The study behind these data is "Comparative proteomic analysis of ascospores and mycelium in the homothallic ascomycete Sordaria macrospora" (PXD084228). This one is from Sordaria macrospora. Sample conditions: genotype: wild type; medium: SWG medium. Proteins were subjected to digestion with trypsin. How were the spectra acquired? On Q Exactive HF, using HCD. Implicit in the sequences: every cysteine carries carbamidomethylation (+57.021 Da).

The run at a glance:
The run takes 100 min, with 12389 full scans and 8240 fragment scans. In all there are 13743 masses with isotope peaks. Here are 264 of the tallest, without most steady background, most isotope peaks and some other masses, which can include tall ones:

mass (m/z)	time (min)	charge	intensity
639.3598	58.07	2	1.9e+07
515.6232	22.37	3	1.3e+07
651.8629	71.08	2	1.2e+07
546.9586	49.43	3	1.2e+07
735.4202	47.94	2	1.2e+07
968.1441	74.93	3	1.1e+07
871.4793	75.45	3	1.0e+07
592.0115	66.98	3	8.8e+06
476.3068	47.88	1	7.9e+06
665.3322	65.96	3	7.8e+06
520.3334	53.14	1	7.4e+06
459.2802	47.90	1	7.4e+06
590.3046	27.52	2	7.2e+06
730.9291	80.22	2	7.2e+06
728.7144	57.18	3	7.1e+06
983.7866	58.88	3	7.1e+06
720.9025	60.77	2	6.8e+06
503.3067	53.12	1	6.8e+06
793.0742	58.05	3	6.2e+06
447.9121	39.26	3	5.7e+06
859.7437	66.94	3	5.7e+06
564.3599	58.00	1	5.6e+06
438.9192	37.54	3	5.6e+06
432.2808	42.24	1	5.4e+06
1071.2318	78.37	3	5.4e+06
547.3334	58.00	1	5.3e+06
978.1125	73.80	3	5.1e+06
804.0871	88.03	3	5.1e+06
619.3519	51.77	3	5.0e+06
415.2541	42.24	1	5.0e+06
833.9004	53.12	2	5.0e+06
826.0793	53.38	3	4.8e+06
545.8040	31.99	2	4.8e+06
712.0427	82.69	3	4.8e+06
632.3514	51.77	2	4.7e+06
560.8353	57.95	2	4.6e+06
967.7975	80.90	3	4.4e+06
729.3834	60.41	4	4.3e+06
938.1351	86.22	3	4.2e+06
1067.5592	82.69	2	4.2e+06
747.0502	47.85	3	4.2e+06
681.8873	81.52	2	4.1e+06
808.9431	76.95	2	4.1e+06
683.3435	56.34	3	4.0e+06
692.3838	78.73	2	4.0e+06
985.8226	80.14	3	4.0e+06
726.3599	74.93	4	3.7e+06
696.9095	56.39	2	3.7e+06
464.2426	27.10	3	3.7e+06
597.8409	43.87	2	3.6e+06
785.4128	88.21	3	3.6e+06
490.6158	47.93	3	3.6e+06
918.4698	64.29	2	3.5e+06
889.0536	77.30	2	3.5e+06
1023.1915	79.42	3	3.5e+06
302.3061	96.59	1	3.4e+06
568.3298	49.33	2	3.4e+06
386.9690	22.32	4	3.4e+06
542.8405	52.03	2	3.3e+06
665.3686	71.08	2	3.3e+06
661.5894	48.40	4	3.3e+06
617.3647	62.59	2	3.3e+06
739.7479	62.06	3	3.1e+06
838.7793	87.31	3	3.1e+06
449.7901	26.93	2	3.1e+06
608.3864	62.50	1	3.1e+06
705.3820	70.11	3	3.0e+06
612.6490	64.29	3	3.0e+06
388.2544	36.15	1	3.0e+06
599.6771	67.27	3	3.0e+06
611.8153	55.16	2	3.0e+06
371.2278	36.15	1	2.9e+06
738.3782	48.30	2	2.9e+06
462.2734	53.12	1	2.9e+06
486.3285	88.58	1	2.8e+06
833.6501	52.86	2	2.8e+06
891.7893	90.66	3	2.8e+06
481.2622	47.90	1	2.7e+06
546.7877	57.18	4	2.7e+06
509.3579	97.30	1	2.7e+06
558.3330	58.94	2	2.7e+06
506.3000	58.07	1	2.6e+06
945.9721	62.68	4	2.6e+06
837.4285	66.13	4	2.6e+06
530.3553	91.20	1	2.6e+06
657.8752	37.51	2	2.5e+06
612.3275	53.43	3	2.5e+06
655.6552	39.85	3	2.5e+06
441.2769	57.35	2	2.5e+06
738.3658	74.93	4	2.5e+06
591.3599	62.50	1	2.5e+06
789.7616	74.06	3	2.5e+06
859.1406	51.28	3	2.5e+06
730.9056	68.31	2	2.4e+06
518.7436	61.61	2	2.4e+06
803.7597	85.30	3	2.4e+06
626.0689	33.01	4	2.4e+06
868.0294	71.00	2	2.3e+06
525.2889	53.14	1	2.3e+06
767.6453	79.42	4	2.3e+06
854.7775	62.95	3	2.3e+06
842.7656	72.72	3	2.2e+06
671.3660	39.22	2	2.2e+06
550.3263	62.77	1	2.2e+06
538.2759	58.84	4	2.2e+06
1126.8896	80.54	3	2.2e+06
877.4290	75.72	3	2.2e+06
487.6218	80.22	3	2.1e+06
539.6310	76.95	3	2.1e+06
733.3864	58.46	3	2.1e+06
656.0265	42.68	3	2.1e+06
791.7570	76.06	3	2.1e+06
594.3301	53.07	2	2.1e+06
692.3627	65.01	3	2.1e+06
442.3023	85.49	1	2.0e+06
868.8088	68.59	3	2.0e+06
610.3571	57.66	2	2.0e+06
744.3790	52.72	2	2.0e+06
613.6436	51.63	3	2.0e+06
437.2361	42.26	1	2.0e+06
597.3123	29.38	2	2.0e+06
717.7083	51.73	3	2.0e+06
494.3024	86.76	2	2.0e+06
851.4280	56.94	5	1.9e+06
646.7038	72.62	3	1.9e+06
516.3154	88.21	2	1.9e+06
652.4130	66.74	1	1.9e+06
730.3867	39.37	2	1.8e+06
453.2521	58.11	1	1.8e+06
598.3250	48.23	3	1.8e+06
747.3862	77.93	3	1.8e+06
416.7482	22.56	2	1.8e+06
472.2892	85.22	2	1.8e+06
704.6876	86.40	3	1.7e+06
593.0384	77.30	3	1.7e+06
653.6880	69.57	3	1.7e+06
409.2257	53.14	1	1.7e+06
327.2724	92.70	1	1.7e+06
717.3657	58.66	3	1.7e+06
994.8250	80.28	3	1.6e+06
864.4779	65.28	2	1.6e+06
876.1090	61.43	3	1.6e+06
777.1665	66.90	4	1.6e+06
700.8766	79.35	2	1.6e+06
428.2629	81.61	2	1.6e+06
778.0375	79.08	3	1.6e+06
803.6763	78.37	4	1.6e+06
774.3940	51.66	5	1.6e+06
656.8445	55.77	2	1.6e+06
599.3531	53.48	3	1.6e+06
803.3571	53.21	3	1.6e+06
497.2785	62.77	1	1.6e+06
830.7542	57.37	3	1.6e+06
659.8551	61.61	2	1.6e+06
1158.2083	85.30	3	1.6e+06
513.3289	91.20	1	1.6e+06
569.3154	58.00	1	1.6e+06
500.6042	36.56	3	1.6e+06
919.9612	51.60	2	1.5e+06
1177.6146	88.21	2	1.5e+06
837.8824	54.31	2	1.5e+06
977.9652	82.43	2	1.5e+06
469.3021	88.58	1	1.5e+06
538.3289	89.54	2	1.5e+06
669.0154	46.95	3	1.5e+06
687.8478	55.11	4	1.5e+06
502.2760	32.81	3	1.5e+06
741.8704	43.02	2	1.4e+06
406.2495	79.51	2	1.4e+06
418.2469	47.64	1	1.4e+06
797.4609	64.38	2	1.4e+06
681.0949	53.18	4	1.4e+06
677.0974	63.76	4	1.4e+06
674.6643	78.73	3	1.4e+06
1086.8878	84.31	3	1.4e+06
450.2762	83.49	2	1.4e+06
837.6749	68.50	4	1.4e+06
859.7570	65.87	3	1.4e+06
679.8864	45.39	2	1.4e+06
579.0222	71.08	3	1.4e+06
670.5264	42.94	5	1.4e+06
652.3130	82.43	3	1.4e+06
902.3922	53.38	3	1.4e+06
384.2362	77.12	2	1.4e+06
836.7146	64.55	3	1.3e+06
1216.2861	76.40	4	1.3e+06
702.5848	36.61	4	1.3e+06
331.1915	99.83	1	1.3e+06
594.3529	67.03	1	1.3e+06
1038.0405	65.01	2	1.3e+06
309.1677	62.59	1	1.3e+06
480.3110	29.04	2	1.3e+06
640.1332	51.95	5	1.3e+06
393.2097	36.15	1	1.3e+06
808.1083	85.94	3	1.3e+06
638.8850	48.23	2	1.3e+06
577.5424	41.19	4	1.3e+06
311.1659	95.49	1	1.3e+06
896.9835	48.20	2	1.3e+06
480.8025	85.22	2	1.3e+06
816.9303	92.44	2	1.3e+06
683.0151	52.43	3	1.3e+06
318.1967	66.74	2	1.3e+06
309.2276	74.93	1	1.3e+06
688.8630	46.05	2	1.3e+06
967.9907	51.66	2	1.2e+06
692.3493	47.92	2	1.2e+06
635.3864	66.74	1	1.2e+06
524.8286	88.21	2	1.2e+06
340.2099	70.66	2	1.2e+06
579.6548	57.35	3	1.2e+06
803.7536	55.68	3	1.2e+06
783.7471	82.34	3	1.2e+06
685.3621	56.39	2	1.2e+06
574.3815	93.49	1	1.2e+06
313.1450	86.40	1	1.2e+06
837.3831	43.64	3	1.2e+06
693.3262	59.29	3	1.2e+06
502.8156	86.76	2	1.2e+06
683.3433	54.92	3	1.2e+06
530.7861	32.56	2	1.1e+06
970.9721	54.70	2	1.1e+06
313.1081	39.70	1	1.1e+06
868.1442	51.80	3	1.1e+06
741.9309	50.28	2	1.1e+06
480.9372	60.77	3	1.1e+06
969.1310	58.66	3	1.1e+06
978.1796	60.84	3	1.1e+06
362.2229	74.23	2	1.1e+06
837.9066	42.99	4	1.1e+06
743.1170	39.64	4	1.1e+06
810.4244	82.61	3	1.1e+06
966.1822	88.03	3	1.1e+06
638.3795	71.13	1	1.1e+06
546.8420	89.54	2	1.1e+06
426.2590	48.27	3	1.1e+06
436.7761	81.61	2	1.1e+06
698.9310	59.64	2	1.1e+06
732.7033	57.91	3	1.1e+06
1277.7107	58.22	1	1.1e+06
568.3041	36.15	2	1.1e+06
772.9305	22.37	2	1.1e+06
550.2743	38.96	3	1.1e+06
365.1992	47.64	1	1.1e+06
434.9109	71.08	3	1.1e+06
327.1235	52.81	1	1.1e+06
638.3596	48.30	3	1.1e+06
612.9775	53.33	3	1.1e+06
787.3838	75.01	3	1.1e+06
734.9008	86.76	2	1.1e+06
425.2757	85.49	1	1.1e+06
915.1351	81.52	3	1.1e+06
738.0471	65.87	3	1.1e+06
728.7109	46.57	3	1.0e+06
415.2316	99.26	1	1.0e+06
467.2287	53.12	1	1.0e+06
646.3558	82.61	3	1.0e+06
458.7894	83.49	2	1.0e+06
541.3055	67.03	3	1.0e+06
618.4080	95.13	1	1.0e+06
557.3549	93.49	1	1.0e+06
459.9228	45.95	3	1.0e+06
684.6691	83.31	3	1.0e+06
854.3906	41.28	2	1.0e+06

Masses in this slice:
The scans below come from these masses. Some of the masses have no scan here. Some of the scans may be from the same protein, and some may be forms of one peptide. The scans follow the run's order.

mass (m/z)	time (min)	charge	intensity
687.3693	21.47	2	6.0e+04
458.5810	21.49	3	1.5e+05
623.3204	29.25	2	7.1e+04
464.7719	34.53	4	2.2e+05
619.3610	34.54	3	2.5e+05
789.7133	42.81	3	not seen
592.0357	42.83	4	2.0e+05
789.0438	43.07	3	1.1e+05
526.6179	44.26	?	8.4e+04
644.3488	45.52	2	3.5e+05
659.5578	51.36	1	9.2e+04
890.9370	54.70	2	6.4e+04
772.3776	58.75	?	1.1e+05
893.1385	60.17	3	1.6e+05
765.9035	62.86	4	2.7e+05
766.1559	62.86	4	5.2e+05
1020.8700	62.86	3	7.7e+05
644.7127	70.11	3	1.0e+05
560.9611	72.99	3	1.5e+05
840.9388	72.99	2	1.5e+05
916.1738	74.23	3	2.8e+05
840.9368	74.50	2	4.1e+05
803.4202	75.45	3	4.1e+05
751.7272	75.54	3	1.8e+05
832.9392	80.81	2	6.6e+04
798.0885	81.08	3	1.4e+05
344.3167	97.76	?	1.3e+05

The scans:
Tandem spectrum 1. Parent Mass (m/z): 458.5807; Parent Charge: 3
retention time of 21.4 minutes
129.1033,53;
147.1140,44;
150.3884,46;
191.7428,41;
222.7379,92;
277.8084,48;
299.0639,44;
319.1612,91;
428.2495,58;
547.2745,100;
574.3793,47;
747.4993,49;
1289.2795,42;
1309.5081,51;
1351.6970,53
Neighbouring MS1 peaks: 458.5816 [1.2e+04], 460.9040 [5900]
Rank 1: KGELVSNVDIGDK
Confidence: high, 90%
Other possibilities: -
Source protein: alcohol dehydrogenase (SMACR_05994, A0A8S8ZUQ5)
Peak identities: 547.2745 y5 | 319.1612 y3 | 428.2495 b4 | 129.1033 y1-H2O | 147.1140 y1

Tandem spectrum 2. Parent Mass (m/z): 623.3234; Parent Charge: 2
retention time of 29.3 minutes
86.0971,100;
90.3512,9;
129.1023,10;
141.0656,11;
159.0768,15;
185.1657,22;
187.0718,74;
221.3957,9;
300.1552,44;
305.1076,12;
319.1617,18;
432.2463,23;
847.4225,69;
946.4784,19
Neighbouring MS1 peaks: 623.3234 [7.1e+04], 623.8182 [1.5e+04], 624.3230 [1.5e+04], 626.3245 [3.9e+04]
Rank 1: GELVSNVDIGDK
Confidence: high, 90%
Other possibilities: -
Source protein: alcohol dehydrogenase (SMACR_05994, A0A8S8ZUQ5)
Peak identities: 86.0971 imm. L/I | 187.0718 b2 | 847.4225 y8 | 300.1552 b3 | 432.2463 y4 | 946.4784 y9 | 319.1617 y3 | 159.0768 a2 | 129.1023 y1-H2O

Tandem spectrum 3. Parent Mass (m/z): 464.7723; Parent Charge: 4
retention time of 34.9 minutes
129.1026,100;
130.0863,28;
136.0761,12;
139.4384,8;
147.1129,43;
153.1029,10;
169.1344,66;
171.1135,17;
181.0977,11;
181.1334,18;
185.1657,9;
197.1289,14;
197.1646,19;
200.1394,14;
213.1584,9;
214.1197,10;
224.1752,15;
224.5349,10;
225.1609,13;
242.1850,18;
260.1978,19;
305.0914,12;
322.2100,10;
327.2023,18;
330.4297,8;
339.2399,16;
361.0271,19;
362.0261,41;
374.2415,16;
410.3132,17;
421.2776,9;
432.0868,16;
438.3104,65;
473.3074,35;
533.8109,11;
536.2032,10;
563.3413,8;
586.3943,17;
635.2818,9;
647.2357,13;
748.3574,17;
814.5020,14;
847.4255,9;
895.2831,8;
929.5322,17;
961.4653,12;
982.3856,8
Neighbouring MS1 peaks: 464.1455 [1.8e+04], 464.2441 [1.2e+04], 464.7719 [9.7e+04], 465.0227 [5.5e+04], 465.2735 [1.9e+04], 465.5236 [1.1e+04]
Rank 1: KIPVPTPGHDEVLVNIK
Confidence: very high, 99%
Other possibilities: -
Source protein: alcohol dehydrogenase (SMACR_05994, A0A8S8ZUQ5)
Peak identities: 129.1026 y1-H2O | 438.3104 b4 | 147.1129 y1 | 473.3074 y4 | 130.0863 y1-NH3 | 260.1978 y2 | 242.1850 b2 | 327.2023 int(LVN) | 929.5322 y8 | 586.3943 y5 | 410.3132 a4 | 339.2399 b3 | 374.2415 y3 | 224.1752 b2-H2O | 814.5020 y7 | 225.1609 b2-NH3 | 322.2100 b3-NH3 | 635.2818 int(PGHDEV) | 421.2776 b4-NH3

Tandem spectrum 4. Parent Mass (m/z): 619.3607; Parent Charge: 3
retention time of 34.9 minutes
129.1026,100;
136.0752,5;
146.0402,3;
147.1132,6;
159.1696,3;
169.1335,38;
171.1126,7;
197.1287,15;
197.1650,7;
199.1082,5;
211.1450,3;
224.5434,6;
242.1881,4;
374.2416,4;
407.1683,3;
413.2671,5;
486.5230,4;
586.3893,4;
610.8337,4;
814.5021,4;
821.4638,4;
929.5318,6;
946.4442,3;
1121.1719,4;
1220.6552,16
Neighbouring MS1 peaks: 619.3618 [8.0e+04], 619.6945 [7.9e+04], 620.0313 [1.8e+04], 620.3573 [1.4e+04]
Same neutral mass as scan 3, in a different charge state and at about the same time. The peaks in common include that scan's b2, y1, y3, y5, y7 and y8.
Rank 1: KIPVPTPGHDEVLVNIK
Confidence: high, 90%
Other possibilities: -
Source protein: alcohol dehydrogenase (SMACR_05994, A0A8S8ZUQ5)
Peak identities: 129.1026 y1-H2O | 1220.6552 y11 | 147.1132 y1 | 929.5318 y8 | 814.5021 y7 | 610.8337 y11++ | 242.1881 b2 | 586.3893 y5 | 374.2416 y3 | 211.1450 b4-NH3++

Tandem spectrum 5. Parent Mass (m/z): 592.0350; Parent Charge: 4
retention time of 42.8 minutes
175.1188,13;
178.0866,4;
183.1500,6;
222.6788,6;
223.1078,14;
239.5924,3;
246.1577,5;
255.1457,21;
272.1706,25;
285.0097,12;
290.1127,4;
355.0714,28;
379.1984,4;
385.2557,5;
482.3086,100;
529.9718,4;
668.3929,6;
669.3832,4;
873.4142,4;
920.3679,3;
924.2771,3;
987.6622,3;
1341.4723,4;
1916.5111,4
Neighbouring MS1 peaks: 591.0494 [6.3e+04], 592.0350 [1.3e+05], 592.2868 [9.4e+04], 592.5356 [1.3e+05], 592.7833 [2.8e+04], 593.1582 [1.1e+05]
Rank 1: YSGVCHTDLHALNNDWPLPR
Confidence: high, 90%
Other possibilities: -
Source protein: alcohol dehydrogenase (SMACR_05994, A0A8S8ZUQ5)
Peak identities: 482.3086 y4 | 272.1706 y2 | 255.1457 y2-NH3 | 223.1078 a2 | 175.1188 y1 | 668.3929 y5 | 385.2557 y3 | 290.1127 b3-H2O | 920.3679 b8

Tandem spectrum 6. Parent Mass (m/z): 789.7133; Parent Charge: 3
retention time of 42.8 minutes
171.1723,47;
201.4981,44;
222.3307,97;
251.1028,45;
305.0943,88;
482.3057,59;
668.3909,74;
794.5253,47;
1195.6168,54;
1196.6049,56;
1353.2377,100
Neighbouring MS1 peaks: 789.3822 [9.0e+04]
Rank 1: YSGVCHTDLHALNNDWPLPR selected as M+2
Confidence: low, 55%
Other possibilities: -
Source protein: alcohol dehydrogenase (SMACR_05994, A0A8S8ZUQ5), if the peptide is right
Peak identities: 668.3909 y5 | 482.3057 y4 | 1195.6168 y10 | 251.1028 b2

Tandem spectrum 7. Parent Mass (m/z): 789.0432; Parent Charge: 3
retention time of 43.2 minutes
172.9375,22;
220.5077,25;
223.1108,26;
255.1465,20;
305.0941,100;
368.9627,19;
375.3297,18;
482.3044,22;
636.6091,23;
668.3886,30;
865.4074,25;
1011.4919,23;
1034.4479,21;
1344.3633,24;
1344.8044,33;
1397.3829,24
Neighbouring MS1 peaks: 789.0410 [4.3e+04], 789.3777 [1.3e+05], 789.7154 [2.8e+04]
Rank 1: YSGVCHTDLHALNNDWPLPR
Confidence: low, 60%
Other possibilities: -
Source protein: alcohol dehydrogenase (SMACR_05994, A0A8S8ZUQ5), if the peptide is right
Peak identities: 668.3886 y5 | 223.1108 a2 | 1011.4919 y8 | 482.3044 y4 | 255.1465 y2-NH3

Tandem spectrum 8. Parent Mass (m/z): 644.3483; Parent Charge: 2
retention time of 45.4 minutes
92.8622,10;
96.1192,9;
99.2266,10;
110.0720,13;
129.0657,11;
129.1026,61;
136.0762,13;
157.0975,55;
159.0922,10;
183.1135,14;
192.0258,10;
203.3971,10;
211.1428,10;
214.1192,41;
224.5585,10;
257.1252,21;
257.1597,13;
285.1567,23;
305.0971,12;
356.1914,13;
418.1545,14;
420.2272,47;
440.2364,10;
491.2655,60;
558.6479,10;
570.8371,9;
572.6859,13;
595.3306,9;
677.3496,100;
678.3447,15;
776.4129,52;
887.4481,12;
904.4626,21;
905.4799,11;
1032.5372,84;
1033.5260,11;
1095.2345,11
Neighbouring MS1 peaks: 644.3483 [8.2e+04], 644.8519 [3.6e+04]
Rank 1: VGVGAQVWACLK
Confidence: very high, 99%
Other possibilities: -
Source protein: alcohol dehydrogenase (NADP(+)) (SMACR_03462, A0A8S8ZXN4)
Peak identities: 677.3496 y5 | 1032.5372 y9 | 129.1026 a2 | 491.2655 y4 | 157.0975 b2 | 776.4129 y6 | 420.2272 y3 | 214.1192 int(GVG) | 285.1567 int(GVGA) | 257.1252 int(GAQ) | 904.4626 y7 | 418.1545 int(WAC) | 356.1914 int(VGAQ) | 887.4481 y7-NH3 | 129.0657 int(GA) | 159.0922 imm. W

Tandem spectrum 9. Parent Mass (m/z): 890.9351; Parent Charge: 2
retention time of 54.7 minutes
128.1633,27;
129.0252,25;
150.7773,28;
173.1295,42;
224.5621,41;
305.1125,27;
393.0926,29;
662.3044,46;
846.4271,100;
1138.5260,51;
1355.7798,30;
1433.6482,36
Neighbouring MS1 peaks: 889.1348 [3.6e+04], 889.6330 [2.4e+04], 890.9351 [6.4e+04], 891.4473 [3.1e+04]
Rank 1: SLFTEDEIAIGETAER
Confidence: low, 60%
Other possibilities: -
Source protein: glutaryl-CoA dehydrogenase (ETF) (SMACR_08739, A0A8S9A4F0), if the peptide is right
Peak identities: 846.4271 y8 | 662.3044 y6 | 173.1295 a2 | 1433.6482 y13

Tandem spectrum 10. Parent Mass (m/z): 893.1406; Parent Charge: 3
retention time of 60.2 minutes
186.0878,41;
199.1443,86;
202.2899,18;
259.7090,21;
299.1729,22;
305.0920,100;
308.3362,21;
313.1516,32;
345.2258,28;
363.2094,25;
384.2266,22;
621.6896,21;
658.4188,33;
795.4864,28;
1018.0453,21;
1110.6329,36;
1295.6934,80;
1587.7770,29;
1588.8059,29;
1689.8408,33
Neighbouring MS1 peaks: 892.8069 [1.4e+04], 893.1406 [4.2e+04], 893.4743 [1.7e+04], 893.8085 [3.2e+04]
Rank 1: VVANLYVTQTYEGQSDIHSLILGR selected as M+1
Confidence: high, 85%
Other possibilities: -
Source protein: glutaryl-CoA dehydrogenase (ETF) (SMACR_08739, A0A8S9A4F0)
Peak identities: 199.1443 b2 | 1295.6934 y12 | 186.0878 int(AN) | 1110.6329 y10 | 658.4188 y6 | 795.4864 y7 | 345.2258 y3 | 384.2266 b4 | 299.1729 int(ANL)

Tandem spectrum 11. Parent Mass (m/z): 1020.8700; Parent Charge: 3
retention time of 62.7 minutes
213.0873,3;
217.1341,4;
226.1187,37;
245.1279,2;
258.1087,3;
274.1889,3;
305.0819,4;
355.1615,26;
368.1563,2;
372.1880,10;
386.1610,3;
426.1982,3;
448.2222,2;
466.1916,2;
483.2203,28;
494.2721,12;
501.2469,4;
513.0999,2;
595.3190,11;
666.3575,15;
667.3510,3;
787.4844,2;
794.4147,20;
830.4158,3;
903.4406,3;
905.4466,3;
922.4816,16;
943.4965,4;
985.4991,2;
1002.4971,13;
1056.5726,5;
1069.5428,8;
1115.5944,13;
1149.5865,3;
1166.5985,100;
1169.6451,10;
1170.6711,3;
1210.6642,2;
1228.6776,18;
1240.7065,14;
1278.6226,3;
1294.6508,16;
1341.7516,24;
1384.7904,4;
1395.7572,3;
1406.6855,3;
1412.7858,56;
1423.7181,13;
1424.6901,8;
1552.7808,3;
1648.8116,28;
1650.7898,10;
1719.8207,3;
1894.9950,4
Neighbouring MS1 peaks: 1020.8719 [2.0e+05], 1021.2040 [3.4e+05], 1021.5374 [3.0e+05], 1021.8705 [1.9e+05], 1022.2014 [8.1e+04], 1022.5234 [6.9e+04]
Rank 1: ATPDGLGPHGVLLLAPQEQPFQQATGYVR
Confidence: very high, 99%
Other possibilities: -
Source protein: alcohol dehydrogenase (SMACR_05994, A0A8S8ZUQ5)
Peak identities: 1166.5985 y10 | 1412.7858 b15 | 226.1187 int(PQ) | 1648.8116 y14 | 483.2203 int(PQEQ) | 355.1615 int(PQE) | 1341.7516 b14 | 794.4147 y7 | 1228.6776 b13 | 1294.6508 y11 | 922.4816 y8 | 666.3575 y6 | 1423.7181 y12 | 1115.5944 b12 | 1002.4971 b11 | 494.2721 y4 | 595.3190 y5 | 1069.5428 y9 | 217.1341 int(PF-CO) | 501.2469 int(QPFQ) | 1894.9950 b19 | 1384.7904 a15 | 1149.5865 y10-NH3 | 426.1982 int(APQE) | 213.0873 int(PD) | 1719.8207 y15 | 258.1087 int(QE) | 905.4466 y8-NH3 | 1406.6855 y12-NH3 | 903.4406 b10 | 274.1889 y2 | 245.1279 int(PF) | 1210.6642 b13-H2O

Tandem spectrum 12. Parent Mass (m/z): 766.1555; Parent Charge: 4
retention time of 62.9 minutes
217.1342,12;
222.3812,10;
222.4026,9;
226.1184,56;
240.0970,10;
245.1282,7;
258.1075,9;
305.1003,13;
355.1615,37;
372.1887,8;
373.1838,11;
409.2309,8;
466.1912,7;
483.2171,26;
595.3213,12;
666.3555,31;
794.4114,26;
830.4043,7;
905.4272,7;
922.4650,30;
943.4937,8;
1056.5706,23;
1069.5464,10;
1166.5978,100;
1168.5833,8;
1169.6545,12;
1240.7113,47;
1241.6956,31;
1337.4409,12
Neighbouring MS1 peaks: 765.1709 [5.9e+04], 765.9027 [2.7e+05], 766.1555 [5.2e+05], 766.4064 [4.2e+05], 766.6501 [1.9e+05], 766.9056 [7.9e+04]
Rank 1: ATPDGLGPHGVLLLAPQEQPFQQATGYVR selected as M+1
Confidence: low, 60%
Other possibilities: -
Source protein: alcohol dehydrogenase (SMACR_05994, A0A8S8ZUQ5), if the peptide is right
Peak identities: 1166.5978 y10 | 355.1615 int(PQE) | 666.3555 y6 | 922.4650 y8 | 483.2171 int(PQEQ) | 794.4114 y7 | 595.3213 y5 | 1069.5464 y9

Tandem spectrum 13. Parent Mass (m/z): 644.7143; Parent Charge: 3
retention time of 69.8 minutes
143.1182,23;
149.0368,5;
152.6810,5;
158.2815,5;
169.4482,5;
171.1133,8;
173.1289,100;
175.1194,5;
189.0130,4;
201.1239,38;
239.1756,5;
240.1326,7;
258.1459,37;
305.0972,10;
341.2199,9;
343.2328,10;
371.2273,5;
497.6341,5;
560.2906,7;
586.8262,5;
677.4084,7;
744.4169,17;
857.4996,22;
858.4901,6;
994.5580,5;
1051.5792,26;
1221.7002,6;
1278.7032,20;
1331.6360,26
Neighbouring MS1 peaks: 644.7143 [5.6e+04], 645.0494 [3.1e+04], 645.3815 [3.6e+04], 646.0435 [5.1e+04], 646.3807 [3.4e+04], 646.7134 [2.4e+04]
Rank 1: TVGIIGIGGLGHLAIQWAR
Confidence: very high, 99%
Other possibilities: -
Source protein: alcohol dehydrogenase (NADP(+)) (SMACR_03462, A0A8S8ZXN4)
Peak identities: 173.1289 a2 | 201.1239 b2 | 258.1459 b3 | 1051.5792 y9 | 143.1182 int(GI-CO) | 857.4996 y7 | 1278.7032 y12 | 744.4169 y6 | 343.2328 a4 | 341.2199 int(GIIG) | 171.1133 int(GI) | 560.2906 y4 | 240.1326 b3-H2O | 1221.7002 y11 | 371.2273 b4 | 175.1194 y1 | 994.5580 y8

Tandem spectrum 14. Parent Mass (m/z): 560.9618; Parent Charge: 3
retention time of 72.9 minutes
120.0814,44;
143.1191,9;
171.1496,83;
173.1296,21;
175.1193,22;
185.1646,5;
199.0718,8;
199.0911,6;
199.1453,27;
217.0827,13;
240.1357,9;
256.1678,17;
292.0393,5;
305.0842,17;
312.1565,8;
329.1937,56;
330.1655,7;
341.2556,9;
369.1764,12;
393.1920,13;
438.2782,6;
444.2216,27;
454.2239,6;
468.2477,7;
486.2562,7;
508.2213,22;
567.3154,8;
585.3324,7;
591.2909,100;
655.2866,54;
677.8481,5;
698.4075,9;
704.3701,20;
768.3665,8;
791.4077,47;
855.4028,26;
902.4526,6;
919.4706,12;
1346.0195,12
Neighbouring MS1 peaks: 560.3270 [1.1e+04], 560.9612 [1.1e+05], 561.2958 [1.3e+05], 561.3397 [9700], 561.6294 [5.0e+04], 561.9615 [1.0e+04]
Rank 1: VVGLSEIQSIFDAM(+15.99)R
Confidence: very high, 99%
Other possibilities: -
Source protein: alcohol dehydrogenase (SMACR_05994, A0A8S8ZUQ5)
Peak identities: 591.2909 y5-CH4SO | 171.1496 a2 | 329.1937 y3-CH4SO | 655.2866 y5 | 791.4077 y14++ | 120.0814 imm. F | 444.2216 y4-CH4SO | 199.1453 b2 | 855.4028 y7 | 508.2213 y4 | 175.1193 y1 | 704.3701 y6-CH4SO | 256.1678 b3 | 217.0827 int(SE) | 393.1920 y3 | 919.4706 y8-CH4SO | 698.4075 b7 | 567.3154 b6-H2O | 199.0718 int(SE-H2O) | 312.1565 int(LSE-H2O) | 768.3665 y6 | 585.3324 b6 | 330.1655 int(LSE) | 438.2782 b5-H2O

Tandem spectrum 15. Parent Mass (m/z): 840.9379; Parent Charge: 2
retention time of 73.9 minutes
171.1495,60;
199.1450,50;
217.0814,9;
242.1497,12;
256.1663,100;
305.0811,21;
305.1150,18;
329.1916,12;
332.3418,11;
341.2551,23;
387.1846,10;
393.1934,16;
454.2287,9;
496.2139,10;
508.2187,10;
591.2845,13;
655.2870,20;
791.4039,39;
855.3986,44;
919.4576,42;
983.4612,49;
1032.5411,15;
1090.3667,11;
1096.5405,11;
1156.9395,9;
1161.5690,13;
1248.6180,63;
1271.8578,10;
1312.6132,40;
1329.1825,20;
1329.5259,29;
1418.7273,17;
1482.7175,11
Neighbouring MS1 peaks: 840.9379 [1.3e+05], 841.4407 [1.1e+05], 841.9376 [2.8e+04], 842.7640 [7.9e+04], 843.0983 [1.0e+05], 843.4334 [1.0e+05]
Same neutral mass as scan 14, in a different charge state. Recurring here: that scan's b2, b3, y3, y4, y5, y7 and y14++.
Rank 1: VVGLSEIQSIFDAM(+15.99)R
Confidence: very high, 99%
Other possibilities: -
Source protein: alcohol dehydrogenase (SMACR_05994, A0A8S8ZUQ5)
Peak identities: 256.1663 b3 | 1248.6180 y11-CH4SO | 171.1495 a2 | 199.1450 b2 | 983.4612 y8 | 855.3986 y7 | 919.4576 y8-CH4SO | 1312.6132 y11 | 791.4039 y14++ | 655.2870 y5 | 1418.7273 y13-CH4SO | 393.1934 y3 | 1032.5411 y9-CH4SO | 591.2845 y5-CH4SO | 329.1916 y3-CH4SO | 242.1497 int(IQ) | 1482.7175 y13 | 1096.5405 y9 | 387.1846 int(GLSE) | 508.2187 y4 | 217.0814 int(SE)

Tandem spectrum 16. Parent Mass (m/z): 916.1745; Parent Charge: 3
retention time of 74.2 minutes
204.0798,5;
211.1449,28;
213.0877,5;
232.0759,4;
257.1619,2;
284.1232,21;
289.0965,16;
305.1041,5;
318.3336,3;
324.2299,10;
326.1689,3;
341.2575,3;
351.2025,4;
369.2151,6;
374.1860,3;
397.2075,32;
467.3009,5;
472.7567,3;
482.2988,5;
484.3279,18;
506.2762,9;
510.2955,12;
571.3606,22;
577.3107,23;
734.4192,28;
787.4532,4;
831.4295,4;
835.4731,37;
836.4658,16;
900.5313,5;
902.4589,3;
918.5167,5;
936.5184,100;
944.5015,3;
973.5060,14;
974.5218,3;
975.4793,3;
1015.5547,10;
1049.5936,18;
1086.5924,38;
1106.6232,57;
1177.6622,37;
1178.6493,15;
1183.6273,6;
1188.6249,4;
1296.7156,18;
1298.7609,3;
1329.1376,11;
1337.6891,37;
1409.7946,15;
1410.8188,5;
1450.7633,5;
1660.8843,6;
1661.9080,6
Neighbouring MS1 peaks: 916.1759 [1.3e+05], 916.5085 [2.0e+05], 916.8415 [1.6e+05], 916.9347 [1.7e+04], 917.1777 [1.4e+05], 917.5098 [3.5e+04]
Rank 1: IPDAIPSHLAAPLLCAGITTYSPLVR
Confidence: very high, 99%
Other possibilities: -
Source protein: alcohol dehydrogenase (NADP(+)) (SMACR_03462, A0A8S8ZXN4)
Peak identities: 936.5184 y8 | 1106.6232 y10 | 1086.5924 b11 | 1337.6891 y12 | 1177.6622 y11 | 835.4731 y7 | 397.2075 b4 | 211.1449 b2 | 734.4192 y6 | 577.3107 int(PSHLAA) | 571.3606 y5 | 284.1232 int(PDA) | 484.3279 y4 | 1296.7156 b13 | 1049.5936 y9 | 289.0965 int(CAG) | 1409.7946 b14 | 510.2955 b5 | 1015.5547 b10 | 324.2299 int(PLL) | 369.2151 a4 | 1183.6273 b12 | 1660.8843 y15 | 467.3009 y4-NH3 | 1450.7633 y13 | 213.0877 int(PD) | 204.0798 int(CA-CO) | 482.2988 a5 | 918.5167 y8-H2O | 831.4295 b8 | 232.0759 int(CA) | 944.5015 b9 | 326.1689 b3 | 472.7567 b9++ | 257.1619 y2-NH3

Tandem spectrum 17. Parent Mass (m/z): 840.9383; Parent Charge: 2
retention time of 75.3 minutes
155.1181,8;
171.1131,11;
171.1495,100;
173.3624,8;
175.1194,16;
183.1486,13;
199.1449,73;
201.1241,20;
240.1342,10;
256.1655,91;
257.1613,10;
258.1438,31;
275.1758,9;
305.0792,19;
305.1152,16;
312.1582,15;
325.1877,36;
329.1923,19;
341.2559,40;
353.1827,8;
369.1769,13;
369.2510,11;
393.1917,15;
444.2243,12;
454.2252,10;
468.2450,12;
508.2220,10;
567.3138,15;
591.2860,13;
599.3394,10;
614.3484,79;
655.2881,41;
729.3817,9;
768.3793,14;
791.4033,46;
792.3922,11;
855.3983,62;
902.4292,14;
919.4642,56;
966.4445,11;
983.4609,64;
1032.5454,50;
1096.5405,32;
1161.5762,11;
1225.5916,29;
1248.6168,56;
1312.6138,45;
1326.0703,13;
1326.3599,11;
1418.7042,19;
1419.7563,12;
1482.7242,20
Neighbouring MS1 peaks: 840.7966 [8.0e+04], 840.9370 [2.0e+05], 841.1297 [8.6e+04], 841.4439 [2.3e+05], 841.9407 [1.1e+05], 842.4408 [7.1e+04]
Same precursor as scan 15. The peaks in common include scan 15's y4, y5, y7, y8, y9, y11, y13 and y14++.
Rank 1: VVGLSEIQSIFDAM(+15.99)R
Confidence: very high, 99%
Other possibilities: -
Source protein: alcohol dehydrogenase (SMACR_05994, A0A8S8ZUQ5)
Peak identities: 171.1495 a2 | 256.1655 b3 | 199.1449 b2 | 983.4609 y8 | 855.3983 y7 | 919.4642 y8-CH4SO | 1248.6168 y11-CH4SO | 1032.5454 y9-CH4SO | 791.4033 y14++ | 1312.6138 y11 | 655.2881 y5 | 341.2559 a4 | 1096.5405 y9 | 258.1438 int(GLS) | 1225.5916 y10 | 1482.7242 y13 | 201.1241 int(LS) | 329.1923 y3-CH4SO | 175.1194 y1 | 567.3138 b6-H2O | 393.1917 y3 | 768.3793 y6 | 591.2860 y5-CH4SO | 444.2243 y4-CH4SO | 369.2510 b4 | 171.1131 int(GL) | 966.4445 y8-NH3 | 508.2220 y4 | 240.1342 int(GLS-H2O)

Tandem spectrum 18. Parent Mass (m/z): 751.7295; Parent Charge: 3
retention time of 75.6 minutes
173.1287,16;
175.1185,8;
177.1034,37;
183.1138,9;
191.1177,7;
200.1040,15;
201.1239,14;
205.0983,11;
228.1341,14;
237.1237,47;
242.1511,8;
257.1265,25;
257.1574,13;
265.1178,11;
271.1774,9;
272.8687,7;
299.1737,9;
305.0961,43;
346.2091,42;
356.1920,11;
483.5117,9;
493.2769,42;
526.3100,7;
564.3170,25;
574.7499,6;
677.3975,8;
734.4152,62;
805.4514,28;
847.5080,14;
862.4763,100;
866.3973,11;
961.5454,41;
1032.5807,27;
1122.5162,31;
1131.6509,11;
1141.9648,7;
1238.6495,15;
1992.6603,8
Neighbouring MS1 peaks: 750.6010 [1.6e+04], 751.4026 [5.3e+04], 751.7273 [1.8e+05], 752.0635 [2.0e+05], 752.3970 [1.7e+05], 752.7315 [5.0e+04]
Rank 1: GFYGGN(+0.98)GIVGAQVAVGAGLAFAQK
Confidence: high, 90%
Other possibilities: -
Source protein: Pyruvate dehydrogenase E1 component subunit alpha, mitochondrial (SMACR_05316, A0A8S8ZWJ1)
Peak identities: 862.4763 y9 | 734.4152 y7 | 346.2091 y3 | 493.2769 y4 | 961.5454 y10 | 177.1034 a2 | 1122.5162 b12 | 805.4514 y8 | 1032.5807 y11 | 564.3170 y5 | 257.1265 int(GAQ) | 200.1040 int(AQ) | 228.1341 int(QV) | 205.0983 b2 | 1131.6509 y12 | 866.3973 b9 | 356.1920 int(VGAQ) | 299.1737 int(AQV) | 242.1511 int(AGL) | 677.3975 y6

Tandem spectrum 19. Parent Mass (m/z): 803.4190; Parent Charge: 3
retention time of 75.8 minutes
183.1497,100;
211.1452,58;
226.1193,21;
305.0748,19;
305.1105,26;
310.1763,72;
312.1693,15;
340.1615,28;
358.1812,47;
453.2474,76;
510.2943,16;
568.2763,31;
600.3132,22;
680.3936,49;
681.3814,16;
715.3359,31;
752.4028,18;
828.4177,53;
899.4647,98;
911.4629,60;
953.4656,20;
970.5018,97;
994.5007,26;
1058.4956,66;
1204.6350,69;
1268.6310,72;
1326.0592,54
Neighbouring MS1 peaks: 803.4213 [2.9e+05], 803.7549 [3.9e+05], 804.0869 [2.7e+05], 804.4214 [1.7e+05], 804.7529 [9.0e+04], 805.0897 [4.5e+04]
Rank 1: FPQNIDLAAVAPIM(+15.99)CAGLTVYK
Confidence: very high, 99%
Other possibilities: -
Source protein: alcohol dehydrogenase (SMACR_05994, A0A8S8ZUQ5)
Peak identities: 183.1497 int(PI-CO) | 899.4647 b8 | 970.5018 b9 | 453.2474 int(PQNI) | 1268.6310 y11 | 310.1763 y2 | 1204.6350 y11-CH4SO | 1058.4956 y9 | 911.4629 y8 | 211.1452 int(PI) | 828.4177 b7 | 680.3936 y6 | 358.1812 int(PIM(+15.99)) | 715.3359 b6 | 340.1615 int(PQN) | 994.5007 y9-CH4SO | 600.3132 b5 | 226.1193 int(PQ) | 953.4656 b9-NH3 | 510.2943 y4

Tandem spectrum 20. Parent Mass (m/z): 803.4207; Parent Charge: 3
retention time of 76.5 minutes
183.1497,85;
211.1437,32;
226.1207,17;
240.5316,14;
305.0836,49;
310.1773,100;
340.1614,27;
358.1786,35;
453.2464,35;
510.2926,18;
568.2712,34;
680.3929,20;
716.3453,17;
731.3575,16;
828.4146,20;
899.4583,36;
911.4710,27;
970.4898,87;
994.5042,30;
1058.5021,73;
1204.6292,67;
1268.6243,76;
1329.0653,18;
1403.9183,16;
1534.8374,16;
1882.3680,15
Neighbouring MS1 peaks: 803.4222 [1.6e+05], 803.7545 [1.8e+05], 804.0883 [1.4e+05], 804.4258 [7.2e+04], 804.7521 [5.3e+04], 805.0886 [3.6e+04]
The same precursor as scan 19. Shared peaks include scan 19's b8, b9, y2, y4, y6, y8, y9 and y11.
Rank 1: FPQNIDLAAVAPIM(+15.99)CAGLTVYK
Confidence: high, 90%
Other possibilities: -
Source protein: alcohol dehydrogenase (SMACR_05994, A0A8S8ZUQ5)
Peak identities: 310.1773 y2 | 970.4898 b9 | 183.1497 int(PI-CO) | 1268.6243 y11 | 1058.5021 y9 | 1204.6292 y11-CH4SO | 899.4583 b8 | 358.1786 int(PIM(+15.99)) | 453.2464 int(PQNI) | 568.2712 int(PQNID) | 211.1437 int(PI) | 994.5042 y9-CH4SO | 340.1614 int(PQN) | 911.4710 y8 | 828.4146 b7 | 680.3929 y6 | 510.2926 y4

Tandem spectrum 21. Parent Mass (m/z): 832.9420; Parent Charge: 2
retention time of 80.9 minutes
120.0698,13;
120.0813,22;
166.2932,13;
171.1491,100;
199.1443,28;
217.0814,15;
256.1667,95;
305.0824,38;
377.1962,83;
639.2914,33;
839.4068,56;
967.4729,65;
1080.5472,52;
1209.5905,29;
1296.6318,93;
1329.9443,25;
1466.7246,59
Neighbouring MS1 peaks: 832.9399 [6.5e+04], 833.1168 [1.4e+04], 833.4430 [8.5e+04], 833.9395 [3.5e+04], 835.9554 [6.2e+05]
Against scan 15, the neutral mass is about 15.99 Da lighter. Shared peaks include scan 15's b2 and b3. Shifted by that mass: scan 15's y3 to 377.1962, y5 to 639.2914, y7 to 839.4068, y8 to 967.4729, y9 to 1080.5472.
Rank 1: VVGLSEIQSIFDAMR
Confidence: very high, 99%
Other possibilities: -
Source protein: alcohol dehydrogenase (SMACR_05994, A0A8S8ZUQ5)
Peak identities: 171.1491 a2 | 256.1667 b3 | 1296.6318 y11 | 377.1962 y3 | 967.4729 y8 | 1466.7246 y13 | 839.4068 y7 | 1080.5472 y9 | 639.2914 y5 | 1209.5905 y10 | 199.1443 b2 | 120.0813 imm. F | 217.0814 int(SE)

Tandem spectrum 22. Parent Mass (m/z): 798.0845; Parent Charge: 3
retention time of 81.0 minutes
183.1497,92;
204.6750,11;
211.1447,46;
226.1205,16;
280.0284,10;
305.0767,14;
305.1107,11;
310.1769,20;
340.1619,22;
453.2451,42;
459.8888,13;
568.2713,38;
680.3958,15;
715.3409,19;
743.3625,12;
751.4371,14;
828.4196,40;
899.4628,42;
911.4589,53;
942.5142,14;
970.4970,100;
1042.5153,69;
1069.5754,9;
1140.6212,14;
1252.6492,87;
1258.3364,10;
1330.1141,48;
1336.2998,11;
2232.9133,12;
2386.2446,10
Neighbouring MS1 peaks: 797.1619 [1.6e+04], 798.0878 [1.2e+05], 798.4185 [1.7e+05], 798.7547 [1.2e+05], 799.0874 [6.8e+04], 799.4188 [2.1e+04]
Compared with scan 19, this peptide measures about 16.00 Da lighter. Recurring here: that scan's b6, b7, b8, b9, y2, y6 and y8. Shifted by that mass: scan 19's y9 to 1042.5153, y11 to 1252.6492.
Rank 1: FPQNIDLAAVAPIMCAGLTVYK
Confidence: very high, 99%
Other possibilities: -
Source protein: alcohol dehydrogenase (SMACR_05994, A0A8S8ZUQ5)
Peak identities: 970.4970 b9 | 183.1497 int(PI-CO) | 1252.6492 y11 | 1042.5153 y9 | 911.4589 y8 | 211.1447 int(PI) | 453.2451 int(PQNI) | 899.4628 b8 | 828.4196 b7 | 568.2713 int(PQNID) | 340.1619 int(PQN) | 310.1769 y2 | 715.3409 b6 | 226.1205 int(PQ) | 680.3958 y6 | 1140.6212 b11 | 751.4371 y7 | 1069.5754 b10

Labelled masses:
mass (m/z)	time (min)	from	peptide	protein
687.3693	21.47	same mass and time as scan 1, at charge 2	KGELVSNVDIGDK	alcohol dehydrogenase (A0A8S8ZUQ5)
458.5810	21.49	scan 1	KGELVSNVDIGDK	alcohol dehydrogenase (A0A8S8ZUQ5)
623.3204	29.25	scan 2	GELVSNVDIGDK	alcohol dehydrogenase (A0A8S8ZUQ5)
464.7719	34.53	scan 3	KIPVPTPGHDEVLVNIK	alcohol dehydrogenase (A0A8S8ZUQ5)
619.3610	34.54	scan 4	KIPVPTPGHDEVLVNIK	alcohol dehydrogenase (A0A8S8ZUQ5)
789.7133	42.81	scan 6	YSGVCHTDLHALNNDWPLPR selected as M+2 (uncertain)	alcohol dehydrogenase (A0A8S8ZUQ5), if the peptide is right
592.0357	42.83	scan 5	YSGVCHTDLHALNNDWPLPR	alcohol dehydrogenase (A0A8S8ZUQ5)
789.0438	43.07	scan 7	YSGVCHTDLHALNNDWPLPR (uncertain)	alcohol dehydrogenase (A0A8S8ZUQ5), if the peptide is right
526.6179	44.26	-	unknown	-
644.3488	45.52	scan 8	VGVGAQVWACLK	alcohol dehydrogenase (NADP(+)) (A0A8S8ZXN4)
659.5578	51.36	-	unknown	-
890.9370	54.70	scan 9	SLFTEDEIAIGETAER (uncertain)	glutaryl-CoA dehydrogenase (ETF) (A0A8S9A4F0), if the peptide is right
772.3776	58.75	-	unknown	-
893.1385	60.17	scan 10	VVANLYVTQTYEGQSDIHSLILGR selected as M+1	glutaryl-CoA dehydrogenase (ETF) (A0A8S9A4F0)
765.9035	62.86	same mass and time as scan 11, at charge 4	ATPDGLGPHGVLLLAPQEQPFQQATGYVR	alcohol dehydrogenase (A0A8S8ZUQ5)
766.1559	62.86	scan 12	ATPDGLGPHGVLLLAPQEQPFQQATGYVR selected as M+1 (uncertain)	alcohol dehydrogenase (A0A8S8ZUQ5), if the peptide is right
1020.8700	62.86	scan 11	ATPDGLGPHGVLLLAPQEQPFQQATGYVR	alcohol dehydrogenase (A0A8S8ZUQ5)
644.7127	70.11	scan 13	TVGIIGIGGLGHLAIQWAR	alcohol dehydrogenase (NADP(+)) (A0A8S8ZXN4)
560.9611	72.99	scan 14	VVGLSEIQSIFDAM(+15.99)R	alcohol dehydrogenase (A0A8S8ZUQ5)
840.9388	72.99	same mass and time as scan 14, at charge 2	VVGLSEIQSIFDAM(+15.99)R	alcohol dehydrogenase (A0A8S8ZUQ5)
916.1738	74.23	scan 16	IPDAIPSHLAAPLLCAGITTYSPLVR	alcohol dehydrogenase (NADP(+)) (A0A8S8ZXN4)
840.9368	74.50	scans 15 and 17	VVGLSEIQSIFDAM(+15.99)R	alcohol dehydrogenase (A0A8S8ZUQ5)
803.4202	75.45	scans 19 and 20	FPQNIDLAAVAPIM(+15.99)CAGLTVYK	alcohol dehydrogenase (A0A8S8ZUQ5)
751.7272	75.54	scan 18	GFYGGN(+0.98)GIVGAQVAVGAGLAFAQK	Pyruvate dehydrogenase E1 component subunit alpha, mitochondrial (A0A8S8ZWJ1)
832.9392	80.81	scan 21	VVGLSEIQSIFDAMR	alcohol dehydrogenase (A0A8S8ZUQ5)
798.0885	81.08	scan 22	FPQNIDLAAVAPIMCAGLTVYK	alcohol dehydrogenase (A0A8S8ZUQ5)
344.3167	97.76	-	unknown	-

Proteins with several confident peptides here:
- Scans 1, 2, 3, 4, 5, 11, 14, 15, 17, 19, 20, 21 and 22: 7 peptides of alcohol dehydrogenase (SMACR_05994, A0A8S8ZUQ5). These scans cover residues 26-62, 79-91, 143-164, 238-266 and 325-339 of its 353 residues. Scans 6, 7 and 12 may belong here too.
- Scans 8, 13 and 16: 3 peptides of alcohol dehydrogenase (NADP(+)) (SMACR_03462, A0A8S8ZXN4). These scans cover residues 90-101, 148-173 and 181-199 of its 366 residues.